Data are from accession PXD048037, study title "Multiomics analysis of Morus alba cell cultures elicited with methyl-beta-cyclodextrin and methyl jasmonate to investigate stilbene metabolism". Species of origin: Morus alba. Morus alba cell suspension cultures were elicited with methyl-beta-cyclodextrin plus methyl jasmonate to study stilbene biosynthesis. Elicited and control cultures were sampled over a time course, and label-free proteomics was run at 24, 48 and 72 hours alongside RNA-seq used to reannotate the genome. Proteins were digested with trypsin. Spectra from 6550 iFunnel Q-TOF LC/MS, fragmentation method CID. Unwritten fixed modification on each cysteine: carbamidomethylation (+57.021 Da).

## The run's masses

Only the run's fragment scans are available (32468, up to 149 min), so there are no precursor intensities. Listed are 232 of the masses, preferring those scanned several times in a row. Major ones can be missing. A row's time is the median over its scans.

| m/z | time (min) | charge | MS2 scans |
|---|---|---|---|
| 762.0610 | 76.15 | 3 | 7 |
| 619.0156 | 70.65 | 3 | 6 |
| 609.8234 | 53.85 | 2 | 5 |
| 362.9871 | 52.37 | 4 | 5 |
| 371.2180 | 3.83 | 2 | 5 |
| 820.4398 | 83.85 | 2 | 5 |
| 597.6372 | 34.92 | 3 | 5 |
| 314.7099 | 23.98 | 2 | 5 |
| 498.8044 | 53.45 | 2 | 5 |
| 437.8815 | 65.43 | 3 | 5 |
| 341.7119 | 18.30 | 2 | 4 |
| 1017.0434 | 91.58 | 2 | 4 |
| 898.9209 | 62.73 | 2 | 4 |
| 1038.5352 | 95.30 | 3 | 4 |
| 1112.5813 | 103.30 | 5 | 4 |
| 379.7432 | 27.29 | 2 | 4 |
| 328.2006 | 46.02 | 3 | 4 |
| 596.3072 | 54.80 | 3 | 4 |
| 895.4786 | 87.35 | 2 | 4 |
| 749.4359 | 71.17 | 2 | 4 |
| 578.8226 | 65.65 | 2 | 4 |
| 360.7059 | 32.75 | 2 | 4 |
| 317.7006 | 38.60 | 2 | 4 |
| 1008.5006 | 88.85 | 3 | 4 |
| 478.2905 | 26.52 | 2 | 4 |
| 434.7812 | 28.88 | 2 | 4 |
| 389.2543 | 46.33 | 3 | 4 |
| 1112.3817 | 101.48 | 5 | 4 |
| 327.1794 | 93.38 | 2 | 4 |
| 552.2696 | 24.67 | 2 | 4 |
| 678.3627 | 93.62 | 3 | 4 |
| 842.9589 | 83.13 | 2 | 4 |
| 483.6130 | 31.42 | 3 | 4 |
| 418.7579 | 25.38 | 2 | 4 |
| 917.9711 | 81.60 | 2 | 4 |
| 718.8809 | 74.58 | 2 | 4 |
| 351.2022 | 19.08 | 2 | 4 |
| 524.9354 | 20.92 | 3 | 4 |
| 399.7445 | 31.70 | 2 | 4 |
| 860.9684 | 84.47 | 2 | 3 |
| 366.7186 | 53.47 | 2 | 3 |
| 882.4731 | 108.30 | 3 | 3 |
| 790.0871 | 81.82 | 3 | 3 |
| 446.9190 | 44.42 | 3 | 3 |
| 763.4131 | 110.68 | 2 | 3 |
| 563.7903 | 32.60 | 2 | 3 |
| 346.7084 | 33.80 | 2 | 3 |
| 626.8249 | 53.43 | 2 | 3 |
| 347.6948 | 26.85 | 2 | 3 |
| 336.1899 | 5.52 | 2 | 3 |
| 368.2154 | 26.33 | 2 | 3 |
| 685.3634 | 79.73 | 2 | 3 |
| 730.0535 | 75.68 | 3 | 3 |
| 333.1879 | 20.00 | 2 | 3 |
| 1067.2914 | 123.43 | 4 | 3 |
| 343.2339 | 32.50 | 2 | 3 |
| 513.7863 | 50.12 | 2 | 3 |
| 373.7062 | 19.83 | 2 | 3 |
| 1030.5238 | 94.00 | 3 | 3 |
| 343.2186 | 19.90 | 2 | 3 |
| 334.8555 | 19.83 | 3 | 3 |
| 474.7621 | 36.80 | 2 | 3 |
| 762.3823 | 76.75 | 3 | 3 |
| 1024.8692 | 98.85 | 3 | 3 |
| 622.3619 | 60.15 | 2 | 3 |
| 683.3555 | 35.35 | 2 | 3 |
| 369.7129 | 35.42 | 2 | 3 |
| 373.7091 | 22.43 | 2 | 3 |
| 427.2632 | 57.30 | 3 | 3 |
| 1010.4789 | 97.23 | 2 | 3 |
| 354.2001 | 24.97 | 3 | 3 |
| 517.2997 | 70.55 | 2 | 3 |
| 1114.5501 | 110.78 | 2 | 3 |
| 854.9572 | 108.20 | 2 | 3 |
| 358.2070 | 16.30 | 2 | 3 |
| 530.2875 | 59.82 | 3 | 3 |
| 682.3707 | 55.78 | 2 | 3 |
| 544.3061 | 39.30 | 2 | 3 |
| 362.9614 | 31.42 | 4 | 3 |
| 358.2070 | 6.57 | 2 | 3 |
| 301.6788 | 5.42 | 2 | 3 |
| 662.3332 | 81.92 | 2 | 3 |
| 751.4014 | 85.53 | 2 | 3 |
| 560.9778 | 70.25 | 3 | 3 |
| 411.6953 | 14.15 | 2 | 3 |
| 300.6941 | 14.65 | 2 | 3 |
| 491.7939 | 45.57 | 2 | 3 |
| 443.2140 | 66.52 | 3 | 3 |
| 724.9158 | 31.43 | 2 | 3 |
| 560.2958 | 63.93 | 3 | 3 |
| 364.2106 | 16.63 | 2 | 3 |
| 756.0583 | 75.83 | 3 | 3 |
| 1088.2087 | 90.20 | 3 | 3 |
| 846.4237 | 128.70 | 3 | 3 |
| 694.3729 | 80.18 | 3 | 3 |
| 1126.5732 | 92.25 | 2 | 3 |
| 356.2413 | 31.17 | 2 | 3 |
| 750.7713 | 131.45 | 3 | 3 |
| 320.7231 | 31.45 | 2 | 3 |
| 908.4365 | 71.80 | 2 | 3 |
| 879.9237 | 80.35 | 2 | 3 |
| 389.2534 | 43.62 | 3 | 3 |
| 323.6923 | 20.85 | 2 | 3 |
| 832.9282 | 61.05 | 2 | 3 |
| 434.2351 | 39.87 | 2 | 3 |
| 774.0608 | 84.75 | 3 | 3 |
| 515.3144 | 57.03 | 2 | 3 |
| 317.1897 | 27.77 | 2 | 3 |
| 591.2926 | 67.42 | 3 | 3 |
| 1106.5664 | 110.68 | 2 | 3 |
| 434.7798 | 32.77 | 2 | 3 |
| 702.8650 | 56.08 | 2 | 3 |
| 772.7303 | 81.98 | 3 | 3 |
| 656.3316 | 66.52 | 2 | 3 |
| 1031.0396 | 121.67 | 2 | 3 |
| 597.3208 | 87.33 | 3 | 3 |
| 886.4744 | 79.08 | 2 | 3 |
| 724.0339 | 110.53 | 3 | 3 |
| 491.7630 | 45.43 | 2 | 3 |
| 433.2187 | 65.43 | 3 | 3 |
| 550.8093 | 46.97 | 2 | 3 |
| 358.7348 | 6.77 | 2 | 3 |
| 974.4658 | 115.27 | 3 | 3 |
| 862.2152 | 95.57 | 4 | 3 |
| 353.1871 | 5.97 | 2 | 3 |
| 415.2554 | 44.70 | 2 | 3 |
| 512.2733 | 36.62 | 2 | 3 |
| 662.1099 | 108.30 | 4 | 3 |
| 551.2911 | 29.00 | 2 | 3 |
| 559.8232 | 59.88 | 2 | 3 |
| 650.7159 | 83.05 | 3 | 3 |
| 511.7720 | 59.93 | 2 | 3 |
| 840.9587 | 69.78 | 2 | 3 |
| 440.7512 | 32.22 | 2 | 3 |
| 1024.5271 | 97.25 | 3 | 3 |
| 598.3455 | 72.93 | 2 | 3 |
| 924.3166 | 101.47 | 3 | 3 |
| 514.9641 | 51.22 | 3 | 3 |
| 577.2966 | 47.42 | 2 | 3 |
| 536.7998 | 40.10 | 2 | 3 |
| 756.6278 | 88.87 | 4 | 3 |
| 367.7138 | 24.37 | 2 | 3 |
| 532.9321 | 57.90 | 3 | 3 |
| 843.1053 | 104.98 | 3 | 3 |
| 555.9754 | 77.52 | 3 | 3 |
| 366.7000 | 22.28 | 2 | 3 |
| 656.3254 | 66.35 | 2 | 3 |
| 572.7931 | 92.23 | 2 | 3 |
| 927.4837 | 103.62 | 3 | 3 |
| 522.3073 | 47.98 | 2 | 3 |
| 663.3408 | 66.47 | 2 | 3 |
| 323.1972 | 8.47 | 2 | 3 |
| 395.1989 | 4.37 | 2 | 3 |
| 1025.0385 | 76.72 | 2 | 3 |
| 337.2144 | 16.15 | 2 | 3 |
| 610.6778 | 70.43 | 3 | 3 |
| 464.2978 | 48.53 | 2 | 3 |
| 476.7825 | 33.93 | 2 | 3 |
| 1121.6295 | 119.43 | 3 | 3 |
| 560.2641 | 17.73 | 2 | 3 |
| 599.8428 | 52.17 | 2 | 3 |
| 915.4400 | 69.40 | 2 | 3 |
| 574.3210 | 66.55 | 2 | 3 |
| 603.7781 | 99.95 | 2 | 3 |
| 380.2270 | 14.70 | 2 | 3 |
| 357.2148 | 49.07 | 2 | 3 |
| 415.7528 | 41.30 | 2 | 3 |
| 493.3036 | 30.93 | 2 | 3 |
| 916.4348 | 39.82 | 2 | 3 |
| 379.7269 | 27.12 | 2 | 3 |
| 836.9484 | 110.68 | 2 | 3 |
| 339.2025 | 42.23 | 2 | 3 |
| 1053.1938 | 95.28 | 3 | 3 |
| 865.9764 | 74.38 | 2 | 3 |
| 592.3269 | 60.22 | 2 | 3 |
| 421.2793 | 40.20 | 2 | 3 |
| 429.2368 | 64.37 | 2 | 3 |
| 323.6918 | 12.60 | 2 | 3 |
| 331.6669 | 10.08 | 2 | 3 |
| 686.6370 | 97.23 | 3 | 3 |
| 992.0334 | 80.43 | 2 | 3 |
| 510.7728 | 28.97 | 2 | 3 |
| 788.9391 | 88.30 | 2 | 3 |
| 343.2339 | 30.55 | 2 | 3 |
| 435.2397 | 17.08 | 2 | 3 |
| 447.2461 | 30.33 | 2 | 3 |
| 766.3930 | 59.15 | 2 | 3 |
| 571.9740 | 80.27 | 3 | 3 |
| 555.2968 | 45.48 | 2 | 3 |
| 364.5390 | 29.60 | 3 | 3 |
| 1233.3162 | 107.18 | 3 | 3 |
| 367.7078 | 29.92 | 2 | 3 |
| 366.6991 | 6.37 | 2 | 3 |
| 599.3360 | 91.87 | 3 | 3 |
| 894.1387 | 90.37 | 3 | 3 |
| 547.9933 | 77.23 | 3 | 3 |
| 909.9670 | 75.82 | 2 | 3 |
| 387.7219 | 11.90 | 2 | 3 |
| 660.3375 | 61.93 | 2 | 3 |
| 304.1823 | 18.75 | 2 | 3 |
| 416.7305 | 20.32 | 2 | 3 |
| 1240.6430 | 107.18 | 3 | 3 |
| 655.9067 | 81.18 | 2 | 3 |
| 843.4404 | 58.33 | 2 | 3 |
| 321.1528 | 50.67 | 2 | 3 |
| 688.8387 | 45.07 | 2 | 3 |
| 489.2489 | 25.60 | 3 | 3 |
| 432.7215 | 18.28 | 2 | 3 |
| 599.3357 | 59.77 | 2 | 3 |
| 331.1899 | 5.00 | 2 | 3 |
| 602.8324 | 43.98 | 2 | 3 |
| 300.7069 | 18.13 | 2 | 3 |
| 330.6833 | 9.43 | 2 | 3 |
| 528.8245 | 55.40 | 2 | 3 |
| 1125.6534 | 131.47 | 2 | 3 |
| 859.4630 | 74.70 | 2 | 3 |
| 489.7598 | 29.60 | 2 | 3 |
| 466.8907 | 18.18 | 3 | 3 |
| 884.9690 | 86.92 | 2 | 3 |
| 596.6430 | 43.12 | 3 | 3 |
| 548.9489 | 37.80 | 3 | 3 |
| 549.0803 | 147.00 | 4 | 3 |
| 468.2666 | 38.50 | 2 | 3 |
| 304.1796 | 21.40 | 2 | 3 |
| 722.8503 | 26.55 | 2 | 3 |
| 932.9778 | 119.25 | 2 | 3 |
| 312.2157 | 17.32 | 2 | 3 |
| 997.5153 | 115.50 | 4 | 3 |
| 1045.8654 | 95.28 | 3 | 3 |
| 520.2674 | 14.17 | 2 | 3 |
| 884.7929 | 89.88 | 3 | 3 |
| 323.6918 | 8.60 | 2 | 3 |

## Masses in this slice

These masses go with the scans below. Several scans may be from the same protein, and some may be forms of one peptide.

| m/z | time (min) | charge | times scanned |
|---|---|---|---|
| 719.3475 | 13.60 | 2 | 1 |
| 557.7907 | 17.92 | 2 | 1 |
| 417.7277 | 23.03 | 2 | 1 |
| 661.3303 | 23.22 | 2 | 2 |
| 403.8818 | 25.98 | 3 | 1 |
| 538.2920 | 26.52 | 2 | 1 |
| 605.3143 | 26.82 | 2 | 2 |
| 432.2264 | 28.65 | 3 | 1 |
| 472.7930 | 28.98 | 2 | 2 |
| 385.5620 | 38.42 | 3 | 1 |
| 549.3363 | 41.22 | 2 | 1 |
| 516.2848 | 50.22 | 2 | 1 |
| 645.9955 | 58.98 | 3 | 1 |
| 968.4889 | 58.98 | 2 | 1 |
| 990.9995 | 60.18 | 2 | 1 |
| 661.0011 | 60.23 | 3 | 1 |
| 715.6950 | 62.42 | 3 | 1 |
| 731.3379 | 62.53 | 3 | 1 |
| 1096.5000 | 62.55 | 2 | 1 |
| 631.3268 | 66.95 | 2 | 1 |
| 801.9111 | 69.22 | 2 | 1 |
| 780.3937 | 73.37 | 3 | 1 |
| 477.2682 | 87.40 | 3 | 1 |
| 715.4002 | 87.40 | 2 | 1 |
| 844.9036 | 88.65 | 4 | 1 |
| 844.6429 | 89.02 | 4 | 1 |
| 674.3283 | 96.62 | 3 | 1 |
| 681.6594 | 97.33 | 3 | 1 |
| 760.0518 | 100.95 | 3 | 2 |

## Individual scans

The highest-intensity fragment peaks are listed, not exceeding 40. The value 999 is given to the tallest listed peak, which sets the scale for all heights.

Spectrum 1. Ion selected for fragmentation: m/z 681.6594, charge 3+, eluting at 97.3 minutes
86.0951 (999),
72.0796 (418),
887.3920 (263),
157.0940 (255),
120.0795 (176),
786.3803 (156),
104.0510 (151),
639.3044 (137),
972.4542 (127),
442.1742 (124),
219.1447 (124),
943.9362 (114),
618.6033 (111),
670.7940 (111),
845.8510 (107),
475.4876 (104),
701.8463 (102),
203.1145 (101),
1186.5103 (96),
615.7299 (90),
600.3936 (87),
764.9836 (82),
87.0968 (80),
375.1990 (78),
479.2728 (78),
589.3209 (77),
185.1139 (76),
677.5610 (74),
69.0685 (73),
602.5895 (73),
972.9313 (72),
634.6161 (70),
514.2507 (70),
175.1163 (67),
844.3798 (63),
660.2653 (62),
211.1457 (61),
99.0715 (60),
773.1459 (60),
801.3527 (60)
Annotation:
y(5) 639.3044
y(6) 786.3803
y(15)++ 887.3920
y(16)++ 943.9362
y(17)++ 972.4542
Imm-V 72.0796
Imm-L/I 86.0951
Imm-M 104.0510
Imm-F 120.0795
Imm-L/I isotope 87.0968
Proposed peptide: VGISEIAESFMAFNTNYK with a sodium ion in place of a proton (+21.982 Da) (unlocalised) - tentative, 40%

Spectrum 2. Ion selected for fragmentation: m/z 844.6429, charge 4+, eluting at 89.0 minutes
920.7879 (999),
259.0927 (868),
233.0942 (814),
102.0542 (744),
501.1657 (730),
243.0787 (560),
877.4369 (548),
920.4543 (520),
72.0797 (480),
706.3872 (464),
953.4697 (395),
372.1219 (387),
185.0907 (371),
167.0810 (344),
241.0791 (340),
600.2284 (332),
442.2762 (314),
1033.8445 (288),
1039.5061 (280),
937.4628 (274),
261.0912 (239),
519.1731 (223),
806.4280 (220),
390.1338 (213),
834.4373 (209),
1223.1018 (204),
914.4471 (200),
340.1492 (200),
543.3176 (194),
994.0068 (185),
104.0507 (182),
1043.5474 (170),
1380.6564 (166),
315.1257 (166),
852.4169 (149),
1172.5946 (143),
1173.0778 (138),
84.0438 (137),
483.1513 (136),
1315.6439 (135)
Annotation: none
Proposed peptide: unidentified

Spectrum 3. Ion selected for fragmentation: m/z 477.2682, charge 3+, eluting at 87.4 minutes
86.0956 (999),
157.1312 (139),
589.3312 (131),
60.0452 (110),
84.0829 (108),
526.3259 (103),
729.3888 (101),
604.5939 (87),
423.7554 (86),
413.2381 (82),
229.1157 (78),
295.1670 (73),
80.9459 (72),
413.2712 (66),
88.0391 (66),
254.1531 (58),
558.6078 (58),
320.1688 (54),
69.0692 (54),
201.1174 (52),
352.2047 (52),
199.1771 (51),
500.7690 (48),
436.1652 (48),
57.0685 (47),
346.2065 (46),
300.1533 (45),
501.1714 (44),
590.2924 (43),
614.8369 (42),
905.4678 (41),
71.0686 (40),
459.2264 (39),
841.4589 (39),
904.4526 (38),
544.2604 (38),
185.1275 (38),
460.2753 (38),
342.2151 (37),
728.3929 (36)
Annotation:
y(5) 589.3312
y(5)++ 295.1670
b(2) 185.1275
b(3) 300.1533
b(4) 413.2381
b(5) 526.3259
b(7) 728.3929
b(8) 841.4589
y(4)-NH3 459.2264
y(9)-NH3++ 500.7690
y(11)-NH3++ 614.8369
a(2) 157.1312
int. LD 229.1157
Imm-S 60.0452
Imm-L/I 86.0956
Imm-D 88.0391
Proposed peptide: ALDILSDILQNSK - confident, 99%

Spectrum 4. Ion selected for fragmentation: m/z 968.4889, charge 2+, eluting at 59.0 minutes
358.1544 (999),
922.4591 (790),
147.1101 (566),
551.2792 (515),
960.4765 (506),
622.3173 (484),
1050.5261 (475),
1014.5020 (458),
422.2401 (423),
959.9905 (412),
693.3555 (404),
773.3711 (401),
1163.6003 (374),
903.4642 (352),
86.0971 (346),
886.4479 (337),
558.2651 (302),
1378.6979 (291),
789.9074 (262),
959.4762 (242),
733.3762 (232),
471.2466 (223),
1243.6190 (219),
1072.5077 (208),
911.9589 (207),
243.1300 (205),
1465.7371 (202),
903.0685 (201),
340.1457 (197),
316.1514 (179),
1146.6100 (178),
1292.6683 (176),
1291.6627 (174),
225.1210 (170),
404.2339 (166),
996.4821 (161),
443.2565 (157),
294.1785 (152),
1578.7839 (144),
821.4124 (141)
Annotation:
y(1) 147.1101
y(2) 294.1785
y(3) 422.2401
y(4) 551.2792
y(5) 622.3173
y(6) 693.3555
y(7) 821.4124
y(8) 922.4591
y(9) 1050.5261
y(10) 1163.6003
y(11) 1291.6627
y(12) 1378.6979
y(13) 1465.7371
y(13)++ 733.3762
y(14) 1578.7839
y(14)++ 789.9074
y(16)++ 911.9589
b(2) 243.1300
b(3) 358.1544
b(4) 471.2466
b(7) 773.3711
b(8) 886.4479
b(9) 1014.5020
b(11) 1243.6190
b(2)-H2O 225.1210
b(3)-H2O 340.1457
b(9)-H2O 996.4821
precursor-H2O++ 959.4762
precursor-NH3++ 959.9905
int. DLS 316.1514
Imm-L/I 86.0971
y(11) isotope 1292.6683
Proposed peptide: IEDLSSQLQTQAAEQFK - confident, 99%

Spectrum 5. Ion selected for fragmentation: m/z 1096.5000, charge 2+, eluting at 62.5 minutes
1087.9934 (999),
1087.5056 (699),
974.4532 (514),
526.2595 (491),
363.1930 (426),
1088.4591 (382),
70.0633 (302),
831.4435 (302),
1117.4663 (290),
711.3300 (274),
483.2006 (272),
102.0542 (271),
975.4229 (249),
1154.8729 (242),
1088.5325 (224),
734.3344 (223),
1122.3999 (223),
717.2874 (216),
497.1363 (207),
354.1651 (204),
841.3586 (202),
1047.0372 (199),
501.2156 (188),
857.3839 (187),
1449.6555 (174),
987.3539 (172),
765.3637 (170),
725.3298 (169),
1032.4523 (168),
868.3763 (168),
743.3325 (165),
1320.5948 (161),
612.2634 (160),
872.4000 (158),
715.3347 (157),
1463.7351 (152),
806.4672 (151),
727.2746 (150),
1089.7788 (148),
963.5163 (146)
Annotation:
y(3) 363.1930
y(4) 526.2595
y(6) 711.3300
y(12) 1320.5948
y(13) 1449.6555
y(13)++ 725.3298
y(17)++ 975.4229
b(4) 501.2156
b(6) 743.3325
b(7) 872.4000
b(9) 1117.4663
b(3)-H2O 354.1651
b(4)-H2O 483.2006
b(5)-H2O 612.2634
a(1) 102.0542
precursor-H2O++ 1087.5056
precursor-NH3++ 1087.9934
Proposed peptide: ELEEEIENMGGHLNAYTSR - fairly confident, 90%

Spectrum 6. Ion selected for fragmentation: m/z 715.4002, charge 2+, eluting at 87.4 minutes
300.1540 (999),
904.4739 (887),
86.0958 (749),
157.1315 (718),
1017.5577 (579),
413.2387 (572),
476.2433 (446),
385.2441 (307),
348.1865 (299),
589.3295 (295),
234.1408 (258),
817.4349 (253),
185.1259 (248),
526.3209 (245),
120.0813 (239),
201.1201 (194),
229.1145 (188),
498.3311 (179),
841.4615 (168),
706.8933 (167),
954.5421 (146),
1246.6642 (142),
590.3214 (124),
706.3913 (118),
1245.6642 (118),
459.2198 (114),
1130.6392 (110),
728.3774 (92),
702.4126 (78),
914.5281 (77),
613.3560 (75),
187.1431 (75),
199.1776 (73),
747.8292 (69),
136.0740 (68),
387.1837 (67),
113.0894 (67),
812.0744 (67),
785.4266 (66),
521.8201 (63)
Same neutral mass as scan 3, in a different charge state and at about the same time. Shared peaks include that scan's b(2), b(3), b(4), b(5), b(7), b(8) and y(5).
Annotation:
y(2) 234.1408
y(3) 348.1865
y(4) 476.2433
y(5) 589.3295
y(6) 702.4126
y(7) 817.4349
y(8) 904.4739
y(9) 1017.5577
y(10) 1130.6392
y(11) 1245.6642
b(2) 185.1259
b(3) 300.1540
b(4) 413.2387
b(5) 526.3209
b(6) 613.3560
b(7) 728.3774
b(8) 841.4615
b(9) 954.5421
y(4)-NH3 459.2198
a(2) 157.1315
a(4) 385.2441
precursor-H2O++ 706.3913
precursor-NH3++ 706.8933
Imm-L/I 86.0958
y(11) isotope 1246.6642
Proposed peptide: ALDILSDILQNSK - confident, 99%

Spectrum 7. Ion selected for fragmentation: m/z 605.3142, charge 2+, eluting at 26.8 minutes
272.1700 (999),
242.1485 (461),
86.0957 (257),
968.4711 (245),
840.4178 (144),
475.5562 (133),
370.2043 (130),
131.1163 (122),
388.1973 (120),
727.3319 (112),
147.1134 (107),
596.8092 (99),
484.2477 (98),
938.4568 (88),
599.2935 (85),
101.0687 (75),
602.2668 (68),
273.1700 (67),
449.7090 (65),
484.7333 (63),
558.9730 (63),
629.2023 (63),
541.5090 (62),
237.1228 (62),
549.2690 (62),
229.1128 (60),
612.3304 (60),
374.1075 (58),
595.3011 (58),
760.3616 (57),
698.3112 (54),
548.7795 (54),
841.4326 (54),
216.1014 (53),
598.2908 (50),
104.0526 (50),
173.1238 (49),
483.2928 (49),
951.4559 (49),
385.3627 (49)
Annotation:
y(2) 272.1700
y(4) 484.2477
y(5) 598.2908
y(6) 727.3319
y(7) 840.4178
y(8) 968.4711
y(8)++ 484.7333
b(2) 242.1485
b(3) 370.2043
b(4) 483.2928
b(5) 612.3304
b(8) 938.4568
y(8)-NH3 951.4559
b(5)-NH3 595.3011
Imm-L/I 86.0957
Imm-Q 101.0687
Proposed peptide: LQQLENPDPR - confident, 99%

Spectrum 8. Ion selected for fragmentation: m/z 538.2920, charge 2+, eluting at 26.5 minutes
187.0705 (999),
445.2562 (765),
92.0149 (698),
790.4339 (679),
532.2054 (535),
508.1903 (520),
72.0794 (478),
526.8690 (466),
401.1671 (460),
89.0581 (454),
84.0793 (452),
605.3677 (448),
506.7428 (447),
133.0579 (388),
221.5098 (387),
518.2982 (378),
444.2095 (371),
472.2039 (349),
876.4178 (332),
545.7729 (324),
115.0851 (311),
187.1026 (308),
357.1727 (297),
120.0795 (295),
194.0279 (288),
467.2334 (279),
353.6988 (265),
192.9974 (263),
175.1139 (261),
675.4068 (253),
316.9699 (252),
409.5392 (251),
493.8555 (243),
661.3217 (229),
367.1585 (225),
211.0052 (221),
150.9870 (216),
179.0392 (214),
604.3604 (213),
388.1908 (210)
Annotation:
y(6) 675.4068
y(7) 790.4339
y(8)++ 445.2562
b(2) 187.0705
b(4) 401.1671
b(5) 472.2039
a(5) 444.2095
int. AVDA 357.1727
Imm-V 72.0794
Imm-K-NH3 84.0793
Proposed peptide: DAVDASTIKR - leaning, 65%

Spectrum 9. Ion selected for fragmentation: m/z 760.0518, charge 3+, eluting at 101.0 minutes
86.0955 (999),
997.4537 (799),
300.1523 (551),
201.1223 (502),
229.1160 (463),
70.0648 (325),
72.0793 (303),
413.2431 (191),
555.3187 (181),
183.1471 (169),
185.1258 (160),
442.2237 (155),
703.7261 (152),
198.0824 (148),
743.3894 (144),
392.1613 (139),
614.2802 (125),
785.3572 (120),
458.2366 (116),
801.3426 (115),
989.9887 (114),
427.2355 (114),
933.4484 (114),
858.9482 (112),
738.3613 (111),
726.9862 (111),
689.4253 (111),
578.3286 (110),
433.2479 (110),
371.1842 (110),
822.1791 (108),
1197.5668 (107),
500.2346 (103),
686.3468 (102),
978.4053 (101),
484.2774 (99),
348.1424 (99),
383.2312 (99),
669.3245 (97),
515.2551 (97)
Annotation: none
Proposed peptide: no peptide assigned

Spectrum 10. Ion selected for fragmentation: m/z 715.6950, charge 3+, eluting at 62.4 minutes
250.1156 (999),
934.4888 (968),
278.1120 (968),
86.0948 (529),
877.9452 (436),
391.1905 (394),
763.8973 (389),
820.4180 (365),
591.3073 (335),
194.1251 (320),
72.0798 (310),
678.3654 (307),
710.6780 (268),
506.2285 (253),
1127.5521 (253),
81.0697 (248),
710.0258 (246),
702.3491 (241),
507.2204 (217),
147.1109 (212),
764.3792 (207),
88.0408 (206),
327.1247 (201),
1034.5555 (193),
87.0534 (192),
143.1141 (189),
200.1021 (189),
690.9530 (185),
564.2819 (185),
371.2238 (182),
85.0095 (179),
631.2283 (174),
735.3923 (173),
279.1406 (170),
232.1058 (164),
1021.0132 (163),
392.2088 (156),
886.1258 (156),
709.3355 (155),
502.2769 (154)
Annotation:
y(1) 147.1109
y(10) 1127.5521
y(10)++ 564.2819
y(13)++ 735.3923
y(14)++ 763.8973
y(15)++ 820.4180
y(16)++ 877.9452
y(17)++ 934.4888
b(2) 278.1120
b(3) 391.1905
b(4) 506.2285
y(7)-H2O++ 392.2088
a(2) 250.1156
precursor-NH3+++ 710.0258
Imm-V 72.0798
Imm-L/I 86.0948
Proposed peptide: NYLDLGDVKPDNVPEDTLK - fairly confident, 90%

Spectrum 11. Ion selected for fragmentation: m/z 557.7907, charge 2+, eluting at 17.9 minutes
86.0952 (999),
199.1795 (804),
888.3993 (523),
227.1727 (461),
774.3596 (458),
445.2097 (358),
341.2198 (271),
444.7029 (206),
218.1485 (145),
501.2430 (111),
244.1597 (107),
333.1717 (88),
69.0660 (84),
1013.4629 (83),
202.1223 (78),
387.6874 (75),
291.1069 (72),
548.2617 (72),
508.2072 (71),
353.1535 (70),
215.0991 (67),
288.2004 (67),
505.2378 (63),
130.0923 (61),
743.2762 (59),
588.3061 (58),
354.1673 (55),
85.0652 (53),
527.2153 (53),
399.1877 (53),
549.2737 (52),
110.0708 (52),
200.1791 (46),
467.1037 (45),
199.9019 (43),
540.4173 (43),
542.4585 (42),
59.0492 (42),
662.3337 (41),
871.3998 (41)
Annotation:
y(2) 218.1485
y(3) 333.1717
y(7) 774.3596
y(7)++ 387.6874
y(8) 888.3993
y(8)++ 444.7029
y(9)++ 501.2430
b(2) 227.1727
b(3) 341.2198
a(2) 199.1795
precursor-NH3++ 549.2737
Imm-L/I 86.0952
Proposed peptide: IINPNTEDAK - confident, 99%

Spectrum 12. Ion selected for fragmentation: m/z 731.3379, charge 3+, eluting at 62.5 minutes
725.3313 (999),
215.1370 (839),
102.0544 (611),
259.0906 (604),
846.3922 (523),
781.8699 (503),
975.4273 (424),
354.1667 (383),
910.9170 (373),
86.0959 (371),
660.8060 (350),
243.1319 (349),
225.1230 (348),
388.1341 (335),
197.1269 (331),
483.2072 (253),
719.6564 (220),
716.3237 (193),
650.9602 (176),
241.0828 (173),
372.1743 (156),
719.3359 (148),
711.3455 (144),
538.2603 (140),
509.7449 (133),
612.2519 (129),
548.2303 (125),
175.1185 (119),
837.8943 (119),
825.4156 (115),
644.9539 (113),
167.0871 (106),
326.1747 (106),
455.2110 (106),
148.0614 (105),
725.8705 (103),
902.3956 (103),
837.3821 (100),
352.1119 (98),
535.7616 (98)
Same neutral mass as scan 5, at another charge and at about the same time. Recurring here: scan 5's y(6), y(13)++ and y(17)++.
Annotation:
y(1) 175.1185
y(6) 711.3455
y(10)++ 538.2603
y(12)++ 660.8060
y(13)++ 725.3313
y(14)++ 781.8699
y(15)++ 846.3922
y(16)++ 910.9170
y(17)++ 975.4273
b(2) 243.1319
b(3) 372.1743
y(13)-H2O++ 716.3237
y(15)-H2O++ 837.3821
y(15)-NH3++ 837.8943
y(16)-NH3++ 902.3956
b(2)-H2O 225.1230
b(3)-H2O 354.1667
b(4)-H2O 483.2072
b(5)-H2O 612.2519
a(1) 102.0544
a(2) 215.1370
int. EE-H2O 241.0828
int. EE 259.0906
int. EEE 388.1341
Imm-L/I 86.0959
Proposed peptide: ELEEEIENMGGHLNAYTSR - confident, 99%

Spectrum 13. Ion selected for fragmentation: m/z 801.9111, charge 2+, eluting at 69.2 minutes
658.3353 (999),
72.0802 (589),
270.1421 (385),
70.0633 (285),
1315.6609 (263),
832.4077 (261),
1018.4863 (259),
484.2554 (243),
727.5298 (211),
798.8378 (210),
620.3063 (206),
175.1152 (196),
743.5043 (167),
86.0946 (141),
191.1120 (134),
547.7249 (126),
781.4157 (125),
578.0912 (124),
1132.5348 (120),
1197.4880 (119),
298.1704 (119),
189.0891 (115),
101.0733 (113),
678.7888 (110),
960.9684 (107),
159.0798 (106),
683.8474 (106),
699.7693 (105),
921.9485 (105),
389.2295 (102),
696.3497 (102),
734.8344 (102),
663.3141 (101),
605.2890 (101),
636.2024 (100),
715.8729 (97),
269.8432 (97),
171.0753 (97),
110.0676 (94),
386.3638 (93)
Annotation:
y(5) 605.2890
y(8) 832.4077
y(9) 1018.4863
y(12) 1315.6609
y(12)++ 658.3353
b(2) 189.0891
b(2)-H2O 171.0753
b(3)-H2O 270.1421
int. PSIW 484.2554
Imm-P 70.0633
Imm-V 72.0802
Imm-L/I 86.0946
Proposed peptide: TSVPSIWAVGDVTDR - fairly confident, 90%

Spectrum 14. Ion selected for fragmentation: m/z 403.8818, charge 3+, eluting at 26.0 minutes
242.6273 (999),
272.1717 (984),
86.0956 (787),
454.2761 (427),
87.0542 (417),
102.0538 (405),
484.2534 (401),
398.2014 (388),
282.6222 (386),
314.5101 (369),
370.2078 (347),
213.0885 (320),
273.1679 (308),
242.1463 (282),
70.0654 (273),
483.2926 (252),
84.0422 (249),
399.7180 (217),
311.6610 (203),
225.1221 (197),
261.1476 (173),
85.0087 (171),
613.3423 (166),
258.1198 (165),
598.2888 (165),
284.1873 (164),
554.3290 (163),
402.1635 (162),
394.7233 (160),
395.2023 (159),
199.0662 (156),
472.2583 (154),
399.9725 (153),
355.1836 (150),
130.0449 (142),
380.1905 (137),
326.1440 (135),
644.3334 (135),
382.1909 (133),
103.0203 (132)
Same neutral mass as scan 7, in a different charge state. The peaks in common include scan 7's b(2), b(3), b(4), y(2), y(4) and y(5).
Annotation:
y(2) 272.1717
y(4) 484.2534
y(4)++ 242.6273
y(5) 598.2888
b(2) 242.1463
b(3) 370.2078
b(4) 483.2926
b(2)-NH3 225.1221
precursor-NH3+++ 398.2014
int. PD 213.0885
Imm-P 70.0654
Imm-L/I 86.0956
Imm-N 87.0542
Imm-E 102.0538
Proposed peptide: LQQLENPDPR - confident, 99%

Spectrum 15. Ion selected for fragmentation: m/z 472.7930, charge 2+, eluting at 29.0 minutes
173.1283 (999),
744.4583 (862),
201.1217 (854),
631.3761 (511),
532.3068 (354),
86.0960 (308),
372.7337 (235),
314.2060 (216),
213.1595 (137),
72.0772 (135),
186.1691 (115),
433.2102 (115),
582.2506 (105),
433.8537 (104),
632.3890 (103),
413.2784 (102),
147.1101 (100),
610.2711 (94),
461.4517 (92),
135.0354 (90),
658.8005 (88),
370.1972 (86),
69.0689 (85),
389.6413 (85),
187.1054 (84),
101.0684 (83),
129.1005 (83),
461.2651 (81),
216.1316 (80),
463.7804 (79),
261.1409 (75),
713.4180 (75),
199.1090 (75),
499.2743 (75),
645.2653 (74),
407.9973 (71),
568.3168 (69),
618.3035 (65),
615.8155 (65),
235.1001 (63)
Annotation:
y(1) 147.1101
y(5) 461.2651
y(6) 532.3068
y(7) 631.3761
y(8) 744.4583
y(8)++ 372.7337
b(2) 201.1217
b(3) 314.2060
b(4) 413.2784
y(1)-H2O 129.1005
a(2) 173.1283
precursor-H2O++ 463.7804
int. VI 213.1595
Imm-L/I 86.0960
Proposed peptide: TVIVASGAVK - confident, 99%

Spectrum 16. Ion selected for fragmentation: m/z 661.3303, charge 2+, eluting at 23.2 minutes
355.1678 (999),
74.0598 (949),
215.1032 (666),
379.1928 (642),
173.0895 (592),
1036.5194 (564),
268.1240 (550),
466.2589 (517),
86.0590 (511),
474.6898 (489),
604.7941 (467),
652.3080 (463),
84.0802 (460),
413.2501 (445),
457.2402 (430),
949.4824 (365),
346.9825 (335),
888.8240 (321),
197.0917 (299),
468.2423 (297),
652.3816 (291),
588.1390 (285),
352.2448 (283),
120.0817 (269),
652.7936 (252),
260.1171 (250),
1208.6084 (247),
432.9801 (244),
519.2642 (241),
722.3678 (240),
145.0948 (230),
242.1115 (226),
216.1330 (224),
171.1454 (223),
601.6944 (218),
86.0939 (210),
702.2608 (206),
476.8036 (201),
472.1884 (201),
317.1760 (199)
Annotation:
y(8) 949.4824
y(9) 1036.5194
y(11) 1208.6084
y(11)++ 604.7941
b(2) 215.1032
b(2)-H2O 197.0917
b(3)-H2O 268.1240
b(4)-H2O 355.1678
b(5)-H2O 468.2423
a(1) 86.0590
Imm-T 74.0598
Imm-K-NH3 84.0802
Imm-L/I 86.0939
Proposed peptide: [Acetyl]-ATASLDEETSKK - fairly confident, 90%

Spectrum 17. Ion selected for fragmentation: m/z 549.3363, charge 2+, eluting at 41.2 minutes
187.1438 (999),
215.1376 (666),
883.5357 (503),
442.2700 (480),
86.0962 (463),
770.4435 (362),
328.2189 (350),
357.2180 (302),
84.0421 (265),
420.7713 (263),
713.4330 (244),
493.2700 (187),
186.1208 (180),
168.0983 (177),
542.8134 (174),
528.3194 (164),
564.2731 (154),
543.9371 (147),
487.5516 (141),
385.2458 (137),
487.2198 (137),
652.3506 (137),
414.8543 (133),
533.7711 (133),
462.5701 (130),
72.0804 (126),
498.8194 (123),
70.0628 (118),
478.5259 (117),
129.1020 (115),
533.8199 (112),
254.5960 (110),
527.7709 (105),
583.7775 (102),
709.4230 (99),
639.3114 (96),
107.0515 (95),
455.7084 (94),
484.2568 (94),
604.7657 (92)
Annotation:
y(6) 713.4330
y(6)++ 357.2180
y(7) 770.4435
y(8) 883.5357
y(8)++ 442.2700
y(9)++ 498.8194
b(2) 215.1376
b(3) 328.2189
b(4) 385.2458
y(4)-NH3 528.3194
a(2) 187.1438
Imm-P 70.0628
Imm-L/I 86.0962
Proposed peptide: TILGPAKNIK[Carbamyl] - doubtful, 25% / TILGPAK[Carbamyl]NIK - doubtful, 15%
These differ only in where the modification sits.

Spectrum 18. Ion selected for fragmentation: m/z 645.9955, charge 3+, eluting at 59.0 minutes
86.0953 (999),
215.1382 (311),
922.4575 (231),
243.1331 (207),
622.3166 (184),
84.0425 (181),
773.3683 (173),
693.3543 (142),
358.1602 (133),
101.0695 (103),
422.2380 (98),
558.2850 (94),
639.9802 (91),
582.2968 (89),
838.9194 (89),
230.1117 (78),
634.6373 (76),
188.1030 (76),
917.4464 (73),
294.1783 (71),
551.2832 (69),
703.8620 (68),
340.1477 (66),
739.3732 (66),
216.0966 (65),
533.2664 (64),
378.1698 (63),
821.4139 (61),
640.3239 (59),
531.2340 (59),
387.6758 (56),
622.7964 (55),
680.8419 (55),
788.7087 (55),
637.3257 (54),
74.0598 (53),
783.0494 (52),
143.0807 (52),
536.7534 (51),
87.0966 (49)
Same neutral mass as scan 4, in a different charge state and at about the same time. The peaks in common include scan 4's b(7), y(2), y(3), y(4), y(5), y(6), y(7) and y(8).
Annotation:
y(1)++ 74.0598
y(2) 294.1783
y(3) 422.2380
y(4) 551.2832
y(5) 622.3166
y(6) 693.3543
y(7) 821.4139
y(8) 922.4575
y(10)++ 582.2968
b(2) 243.1331
b(3) 358.1602
b(7) 773.3683
y(4)-H2O 533.2664
y(11)-H2O++ 637.3257
y(12)-H2O++ 680.8419
b(3)-H2O 340.1477
a(2) 215.1382
precursor-H2O+++ 639.9802
precursor-NH3+++ 640.3239
int. AA 143.0807
int. SQ-CO 188.1030
int. SQ 216.0966
int. QT 230.1117
Imm-L/I 86.0953
Imm-Q 101.0695
Proposed peptide: IEDLSSQLQTQAAEQFK - confident, 99%

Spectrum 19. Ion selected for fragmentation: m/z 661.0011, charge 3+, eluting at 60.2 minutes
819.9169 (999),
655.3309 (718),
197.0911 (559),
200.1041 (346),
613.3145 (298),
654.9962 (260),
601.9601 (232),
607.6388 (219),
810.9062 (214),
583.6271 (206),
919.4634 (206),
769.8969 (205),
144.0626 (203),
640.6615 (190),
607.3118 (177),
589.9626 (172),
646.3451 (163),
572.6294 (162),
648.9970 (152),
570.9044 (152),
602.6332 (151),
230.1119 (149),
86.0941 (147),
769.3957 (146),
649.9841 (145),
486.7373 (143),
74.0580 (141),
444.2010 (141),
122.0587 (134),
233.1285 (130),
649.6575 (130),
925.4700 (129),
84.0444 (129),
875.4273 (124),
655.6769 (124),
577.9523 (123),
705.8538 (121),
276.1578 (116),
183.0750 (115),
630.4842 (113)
Annotation:
y(2) 276.1578
y(5) 646.3451
y(8) 925.4700
y(13)++ 769.3957
y(14)++ 819.9169
y(16)++ 919.4634
y(16)+++ 613.3145
b(4) 444.2010
y(14)-H2O++ 810.9062
y(15)-NH3++ 875.4273
b(2)-H2O 197.0911
precursor-H2O+++ 654.9962
precursor-NH3+++ 655.3309
int. AQ 200.1041
int. QT 230.1119
Imm-E-H2O 84.0444
Imm-L/I 86.0941
y(13)++ isotope 769.8969
Proposed peptide: [Acetyl]-TAQTQEELLAAHLEQEK - fairly confident, 90%

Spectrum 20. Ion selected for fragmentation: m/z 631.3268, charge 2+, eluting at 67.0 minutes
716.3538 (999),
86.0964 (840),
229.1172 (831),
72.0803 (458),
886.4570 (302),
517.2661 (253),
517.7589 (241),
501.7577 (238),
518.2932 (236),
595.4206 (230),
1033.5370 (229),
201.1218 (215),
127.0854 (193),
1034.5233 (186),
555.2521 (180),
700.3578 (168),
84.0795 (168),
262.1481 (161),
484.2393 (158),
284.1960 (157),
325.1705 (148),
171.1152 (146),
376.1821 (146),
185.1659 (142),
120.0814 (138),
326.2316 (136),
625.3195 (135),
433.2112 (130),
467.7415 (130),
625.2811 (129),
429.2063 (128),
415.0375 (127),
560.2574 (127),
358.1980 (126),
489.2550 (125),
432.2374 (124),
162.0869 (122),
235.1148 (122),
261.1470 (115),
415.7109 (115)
Annotation:
y(2) 262.1481
y(6) 716.3538
y(8) 886.4570
y(9) 1033.5370
y(9)++ 517.2661
b(2) 229.1172
b(3) 376.1821
b(4) 433.2112
b(6)-H2O 625.3195
a(2) 201.1218
Imm-V 72.0803
Imm-L/I 86.0964
Imm-F 120.0814
Proposed peptide: VEFGLPDLESR - confident, 99%

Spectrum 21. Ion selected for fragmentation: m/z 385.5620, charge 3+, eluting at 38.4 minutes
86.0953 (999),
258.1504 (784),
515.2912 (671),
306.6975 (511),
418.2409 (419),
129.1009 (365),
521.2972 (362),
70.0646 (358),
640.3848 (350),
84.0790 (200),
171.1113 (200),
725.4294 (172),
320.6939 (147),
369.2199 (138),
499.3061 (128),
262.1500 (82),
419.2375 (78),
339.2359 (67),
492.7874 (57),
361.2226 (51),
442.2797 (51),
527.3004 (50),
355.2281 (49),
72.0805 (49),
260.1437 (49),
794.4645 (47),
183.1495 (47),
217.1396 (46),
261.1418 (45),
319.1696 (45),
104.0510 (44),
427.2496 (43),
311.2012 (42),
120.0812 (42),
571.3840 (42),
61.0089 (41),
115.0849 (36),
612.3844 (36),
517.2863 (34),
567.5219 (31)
Annotation:
y(2) 262.1500
y(3) 361.2226
y(4) 418.2409
y(5) 515.2912
y(5)++ 258.1504
y(7) 725.4294
y(9)++ 492.7874
y(10)++ 521.2972
b(2) 171.1113
b(5) 527.3004
b(6) 640.3848
b(6)++ 320.6939
b(7)++ 369.2199
b(8) 794.4645
a(5) 499.3061
int. MK 260.1437
int. KPI 339.2359
Imm-P 70.0646
Imm-V 72.0805
Imm-L/I 86.0953
Imm-M 104.0510
Proposed peptide: LGMKPIPGVSR - confident, 99%

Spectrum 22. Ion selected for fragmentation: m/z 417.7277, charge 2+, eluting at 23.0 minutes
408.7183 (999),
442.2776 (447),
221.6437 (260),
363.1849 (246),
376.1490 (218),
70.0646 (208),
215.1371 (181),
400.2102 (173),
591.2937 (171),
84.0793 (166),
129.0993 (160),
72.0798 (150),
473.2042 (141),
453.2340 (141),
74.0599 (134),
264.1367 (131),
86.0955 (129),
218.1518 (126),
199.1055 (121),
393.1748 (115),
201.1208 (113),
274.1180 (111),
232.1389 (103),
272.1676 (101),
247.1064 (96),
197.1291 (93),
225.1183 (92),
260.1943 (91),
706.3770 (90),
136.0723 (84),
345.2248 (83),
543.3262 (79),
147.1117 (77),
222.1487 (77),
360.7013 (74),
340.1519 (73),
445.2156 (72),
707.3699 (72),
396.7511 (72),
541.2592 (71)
Annotation:
y(2) 232.1389
y(3) 345.2248
y(4) 442.2776
y(4)++ 221.6437
y(5) 543.3262
y(5)++ 272.1676
y(6) 706.3770
b(3) 393.1748
b(2)-H2O 274.1180
b(3)-NH3 376.1490
b(4)-NH3 473.2042
a(2) 264.1367
precursor-H2O++ 408.7183
Imm-P 70.0646
Imm-T 74.0599
Imm-L/I 86.0955
Proposed peptide: QYTPLGR - confident, 98%

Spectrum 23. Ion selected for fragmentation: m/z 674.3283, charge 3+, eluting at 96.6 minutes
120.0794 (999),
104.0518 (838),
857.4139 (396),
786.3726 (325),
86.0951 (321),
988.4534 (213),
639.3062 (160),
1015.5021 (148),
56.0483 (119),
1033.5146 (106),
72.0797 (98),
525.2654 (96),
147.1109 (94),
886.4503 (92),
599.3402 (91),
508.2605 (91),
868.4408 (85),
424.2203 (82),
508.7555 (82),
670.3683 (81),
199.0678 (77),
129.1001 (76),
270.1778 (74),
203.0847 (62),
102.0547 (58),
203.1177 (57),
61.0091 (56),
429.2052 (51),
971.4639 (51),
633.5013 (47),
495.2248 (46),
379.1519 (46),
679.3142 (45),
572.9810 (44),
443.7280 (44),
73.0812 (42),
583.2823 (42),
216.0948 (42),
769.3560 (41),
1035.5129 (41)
Annotation:
y(1) 147.1109
y(3) 424.2203
y(4) 525.2654
y(5) 639.3062
y(6) 786.3726
y(7) 857.4139
y(7)++ 429.2052
y(8) 988.4534
b(3) 270.1778
b(6) 599.3402
b(7) 670.3683
b(9) 886.4503
b(10) 1033.5146
y(6)-NH3 769.3560
b(9)-H2O 868.4408
b(10)-H2O 1015.5021
a(2) 129.1001
int. MA 203.0847
int. NT 216.0948
Imm-V 72.0797
Imm-L/I 86.0951
Imm-E 102.0547
Imm-M 104.0518
Imm-F 120.0794
Proposed peptide: VGISEIAESFMAFNTNYK - confident, 99%

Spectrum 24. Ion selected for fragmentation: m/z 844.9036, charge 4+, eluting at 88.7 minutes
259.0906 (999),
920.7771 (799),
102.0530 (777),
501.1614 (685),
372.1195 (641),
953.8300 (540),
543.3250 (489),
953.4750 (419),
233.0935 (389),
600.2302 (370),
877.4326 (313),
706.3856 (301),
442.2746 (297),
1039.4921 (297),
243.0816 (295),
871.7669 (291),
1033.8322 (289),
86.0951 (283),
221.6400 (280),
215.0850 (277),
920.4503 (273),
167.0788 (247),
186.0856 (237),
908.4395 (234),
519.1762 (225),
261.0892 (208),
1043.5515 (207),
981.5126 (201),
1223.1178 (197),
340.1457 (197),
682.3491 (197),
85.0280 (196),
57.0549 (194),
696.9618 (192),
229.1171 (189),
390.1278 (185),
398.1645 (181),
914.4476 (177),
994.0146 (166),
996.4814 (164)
Compared with scan 22, the neutral mass is about 2542.14 Da heavier. Shared peaks include that scan's y(4), y(4)++, y(5) and y(6).
Annotation:
y(4) 442.2746
y(4)++ 221.6400
y(5) 543.3250
y(6) 706.3856
y(8) 981.5126
y(17)++ 994.0146
y(18)++ 1043.5515
y(21)++ 1223.1178
y(23)+++ 877.4326
y(24)+++ 920.4503
y(25)+++ 953.4750
y(26)+++ 996.4814
y(27)+++ 1039.4921
b(2) 261.0892
b(3) 390.1278
b(4) 519.1762
b(2)-H2O 243.0816
b(3)-H2O 372.1195
b(4)-H2O 501.1614
b(5)-H2O 600.2302
a(1) 102.0530
a(2) 233.0935
int. GQ 186.0856
int. EV 229.1171
int. EE 259.0906
Imm-L/I 86.0951
y(24)+++ isotope 920.7771
Proposed peptide: EMEEVEGQTEEVIFDHLHATAFQYTPLGR - fairly confident, 90%

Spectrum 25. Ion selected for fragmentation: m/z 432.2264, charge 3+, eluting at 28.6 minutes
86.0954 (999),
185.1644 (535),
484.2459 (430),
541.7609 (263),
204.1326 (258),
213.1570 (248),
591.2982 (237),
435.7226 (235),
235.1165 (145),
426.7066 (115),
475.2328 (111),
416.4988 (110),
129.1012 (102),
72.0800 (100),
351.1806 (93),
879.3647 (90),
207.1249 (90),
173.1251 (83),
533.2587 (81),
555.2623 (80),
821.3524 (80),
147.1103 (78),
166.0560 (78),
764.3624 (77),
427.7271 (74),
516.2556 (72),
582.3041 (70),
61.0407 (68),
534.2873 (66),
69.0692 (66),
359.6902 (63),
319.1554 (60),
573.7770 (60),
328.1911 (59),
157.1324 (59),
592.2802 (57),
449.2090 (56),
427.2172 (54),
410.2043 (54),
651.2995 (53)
Annotation:
y(1) 147.1103
y(2) 204.1326
y(3) 319.1554
y(5) 533.2587
y(8)++ 435.7226
y(9)++ 484.2459
y(10)++ 541.7609
y(11)++ 591.2982
b(2) 213.1570
b(3) 328.1911
y(1)-H2O 129.1012
y(8)-H2O++ 426.7066
y(9)-H2O++ 475.2328
a(2) 185.1644
Imm-V 72.0800
Imm-L/I 86.0954
Proposed peptide: IVDPHTVDVDGK - confident, 99%

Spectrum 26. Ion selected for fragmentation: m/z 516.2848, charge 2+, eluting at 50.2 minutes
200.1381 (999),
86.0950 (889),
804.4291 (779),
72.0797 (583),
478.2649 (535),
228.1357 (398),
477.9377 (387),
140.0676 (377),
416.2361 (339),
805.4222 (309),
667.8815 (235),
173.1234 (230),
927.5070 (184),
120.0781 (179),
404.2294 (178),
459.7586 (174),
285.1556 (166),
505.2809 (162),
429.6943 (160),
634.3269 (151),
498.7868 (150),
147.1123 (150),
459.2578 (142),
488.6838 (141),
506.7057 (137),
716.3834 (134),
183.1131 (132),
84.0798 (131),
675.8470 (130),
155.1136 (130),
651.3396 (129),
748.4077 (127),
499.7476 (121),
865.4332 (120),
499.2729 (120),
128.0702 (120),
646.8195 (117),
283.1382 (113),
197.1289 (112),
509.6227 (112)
Annotation:
y(1) 147.1123
y(5) 505.2809
y(6) 634.3269
y(8) 804.4291
y(9)++ 459.2578
b(2) 228.1357
b(3) 285.1556
y(4)-H2O 416.2361
a(2) 200.1381
Imm-V 72.0797
Imm-K-NH3 84.0798
Imm-L/I 86.0950
Proposed peptide: NLGLEAMGVK - confident, 99%

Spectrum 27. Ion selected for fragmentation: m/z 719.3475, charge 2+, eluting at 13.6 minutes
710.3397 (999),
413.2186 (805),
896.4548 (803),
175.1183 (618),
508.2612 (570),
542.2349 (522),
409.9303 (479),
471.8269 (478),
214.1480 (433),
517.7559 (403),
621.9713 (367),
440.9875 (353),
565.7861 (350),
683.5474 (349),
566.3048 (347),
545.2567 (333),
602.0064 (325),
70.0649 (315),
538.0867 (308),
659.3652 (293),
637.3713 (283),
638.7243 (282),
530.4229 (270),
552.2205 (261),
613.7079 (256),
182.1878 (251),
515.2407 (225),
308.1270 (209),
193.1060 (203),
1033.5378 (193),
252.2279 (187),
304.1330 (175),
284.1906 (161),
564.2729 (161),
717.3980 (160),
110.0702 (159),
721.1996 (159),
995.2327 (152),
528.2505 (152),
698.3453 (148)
Annotation:
y(1) 175.1183
y(3) 413.2186
y(4) 528.2505
y(8) 896.4548
y(10)++ 565.7861
b(3) 308.1270
b(5) 542.2349
y(9)-H2O++ 508.2612
Imm-P 70.0649
Imm-H 110.0702
Proposed peptide: YGSPHPAVTDHTR - confident, 99%

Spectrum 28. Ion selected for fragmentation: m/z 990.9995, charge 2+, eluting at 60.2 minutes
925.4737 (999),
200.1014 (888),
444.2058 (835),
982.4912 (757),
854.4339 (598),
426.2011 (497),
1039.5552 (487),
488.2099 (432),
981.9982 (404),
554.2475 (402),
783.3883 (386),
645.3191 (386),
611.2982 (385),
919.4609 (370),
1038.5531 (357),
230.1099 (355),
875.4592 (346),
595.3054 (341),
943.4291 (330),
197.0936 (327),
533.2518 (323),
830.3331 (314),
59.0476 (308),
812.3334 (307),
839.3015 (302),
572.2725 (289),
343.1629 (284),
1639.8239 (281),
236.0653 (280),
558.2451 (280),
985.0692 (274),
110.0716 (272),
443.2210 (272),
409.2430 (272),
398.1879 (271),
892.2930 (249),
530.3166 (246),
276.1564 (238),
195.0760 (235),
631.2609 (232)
The same neutral mass as scan 19, at another charge and at about the same time. Shared peaks include scan 19's b(4), y(2), y(8) and y(16)++.
Annotation:
y(2) 276.1564
y(4) 533.2518
y(6) 783.3883
y(7) 854.4339
y(8) 925.4737
y(9) 1038.5531
y(16)++ 919.4609
b(3) 343.1629
b(4) 444.2058
b(5) 572.2725
b(8) 943.4291
b(2)-H2O 197.0936
b(4)-H2O 426.2011
b(5)-H2O 554.2475
b(7)-H2O 812.3334
precursor-H2O++ 981.9982
precursor-NH3++ 982.4912
int. AQ 200.1014
Imm-H 110.0716
Proposed peptide: [Acetyl]-TAQTQEELLAAHLEQEK - confident, 99%

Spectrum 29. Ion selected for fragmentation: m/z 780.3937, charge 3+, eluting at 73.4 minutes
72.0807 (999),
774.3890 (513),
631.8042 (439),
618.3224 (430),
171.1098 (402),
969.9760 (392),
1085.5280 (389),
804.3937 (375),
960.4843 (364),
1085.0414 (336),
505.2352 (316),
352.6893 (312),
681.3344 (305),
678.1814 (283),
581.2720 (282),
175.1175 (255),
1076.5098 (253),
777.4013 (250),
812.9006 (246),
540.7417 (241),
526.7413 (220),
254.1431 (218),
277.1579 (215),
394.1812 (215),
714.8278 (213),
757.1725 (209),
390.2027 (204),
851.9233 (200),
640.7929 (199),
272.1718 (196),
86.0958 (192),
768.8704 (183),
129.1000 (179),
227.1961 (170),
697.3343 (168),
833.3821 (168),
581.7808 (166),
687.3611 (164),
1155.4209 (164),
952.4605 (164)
Annotation: none
Proposed peptide: not identified

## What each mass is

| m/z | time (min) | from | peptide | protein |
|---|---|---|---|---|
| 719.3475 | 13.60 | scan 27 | YGSPHPAVTDHTR | mitochondrial processing peptidase (W9QID6) |
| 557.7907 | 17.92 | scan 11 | IINPNTEDAK | 26S protease regulatory subunit 7 (W9R261) |
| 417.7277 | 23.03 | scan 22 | QYTPLGR | mitochondrial processing peptidase (W9QID6) |
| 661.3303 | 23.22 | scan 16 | [Acetyl]-ATASLDEETSKK | La-like protein (W9RMR2) |
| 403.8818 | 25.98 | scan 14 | LQQLENPDPR | mitochondrial processing peptidase (W9QID6) |
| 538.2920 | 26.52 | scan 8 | DAVDASTIKR (uncertain) | mitochondrial processing peptidase (W9QID6), if the peptide is right |
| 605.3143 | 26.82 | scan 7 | LQQLENPDPR | mitochondrial processing peptidase (W9QID6) |
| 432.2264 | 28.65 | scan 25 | IVDPHTVDVDGK | Glutathione reductase (A0A6G8IUB2) |
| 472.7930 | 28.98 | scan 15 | TVIVASGAVK | mitochondrial processing peptidase (W9QID6) |
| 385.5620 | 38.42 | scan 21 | LGMKPIPGVSR | Nascent polypeptide-associated complex subunit alpha-like protein (W9S3Y1) |
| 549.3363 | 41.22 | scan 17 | TILGPAKNIK[Carbamyl] (only a guess) | mitochondrial processing peptidase (W9QID6), if the peptide is right |
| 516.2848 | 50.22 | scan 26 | NLGLEAMGVK | Glutathione reductase (A0A6G8IUB2) |
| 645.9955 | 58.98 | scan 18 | IEDLSSQLQTQAAEQFK | Nascent polypeptide-associated complex subunit alpha-like protein (W9S3Y1) |
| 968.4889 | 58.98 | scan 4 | IEDLSSQLQTQAAEQFK | Nascent polypeptide-associated complex subunit alpha-like protein (W9S3Y1) |
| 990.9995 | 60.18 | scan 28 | [Acetyl]-TAQTQEELLAAHLEQEK | Nascent polypeptide-associated complex subunit alpha-like protein (W9S3Y1) |
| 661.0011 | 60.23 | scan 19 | [Acetyl]-TAQTQEELLAAHLEQEK | Nascent polypeptide-associated complex subunit alpha-like protein (W9S3Y1) |
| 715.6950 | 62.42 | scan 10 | NYLDLGDVKPDNVPEDTLK | La-like protein (W9RMR2) |
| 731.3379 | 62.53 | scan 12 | ELEEEIENMGGHLNAYTSR | mitochondrial processing peptidase (W9QID6) |
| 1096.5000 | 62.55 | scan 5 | ELEEEIENMGGHLNAYTSR | mitochondrial processing peptidase (W9QID6) |
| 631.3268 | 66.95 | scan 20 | VEFGLPDLESR | 26S protease regulatory subunit 7 (W9R261) |
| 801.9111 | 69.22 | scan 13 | TSVPSIWAVGDVTDR | Glutathione reductase (A0A6G8IUB2) |
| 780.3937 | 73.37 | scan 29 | unknown | - |
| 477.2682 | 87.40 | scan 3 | ALDILSDILQNSK | mitochondrial processing peptidase (W9QID6) |
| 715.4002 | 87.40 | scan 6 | ALDILSDILQNSK | mitochondrial processing peptidase (W9QID6) |
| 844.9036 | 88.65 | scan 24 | EMEEVEGQTEEVIFDHLHATAFQYTPLGR | mitochondrial processing peptidase (W9QID6) |
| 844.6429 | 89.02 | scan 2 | unknown | - |
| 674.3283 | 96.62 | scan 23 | VGISEIAESFMAFNTNYK | mitochondrial processing peptidase (W9QID6) |
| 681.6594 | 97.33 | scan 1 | VGISEIAESFMAFNTNYK with a sodium ion in place of a proton (+21.982 Da) (unlocalised) (only a guess) | mitochondrial processing peptidase (W9QID6), if the peptide is right |
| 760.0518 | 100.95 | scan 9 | unknown | - |

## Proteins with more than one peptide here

- Scans 3, 5, 6, 7, 12, 14, 15, 22, 23, 24 and 27: 8 peptides of mitochondrial processing peptidase (L484_021009, W9QID6, Morus notabilis). These scans cover residues 68-77, 81-93, 161-179, 196-208, 224-252, 282-291 and 386-403 of its 534 residues. Scans 1, 8 and 17 may belong here too.
- Scans 4, 18, 19, 21 and 28: 3 peptides of Nascent polypeptide-associated complex subunit alpha-like protein (L484_002489, W9S3Y1, Morus notabilis). These scans cover residues 2-18, 75-85 and 120-136 of its 203 residues.
- Scans 10 and 16: 2 peptides of La-like protein (L484_007270, W9RMR2, Morus notabilis). These scans cover residues 2-13 and 58-76 of its 480 residues.
- Scans 11 and 20: 2 peptides of 26S protease regulatory subunit 7 (L484_017980, W9R261, Morus notabilis). These scans cover residues 94-103 and 334-344 of its 426 residues.
- Scans 13, 25 and 26: 3 peptides of Glutathione reductase (GR, A0A6G8IUB2, Morus alba). These scans cover residues 204-215, 356-365 and 380-394 of its 558 residues.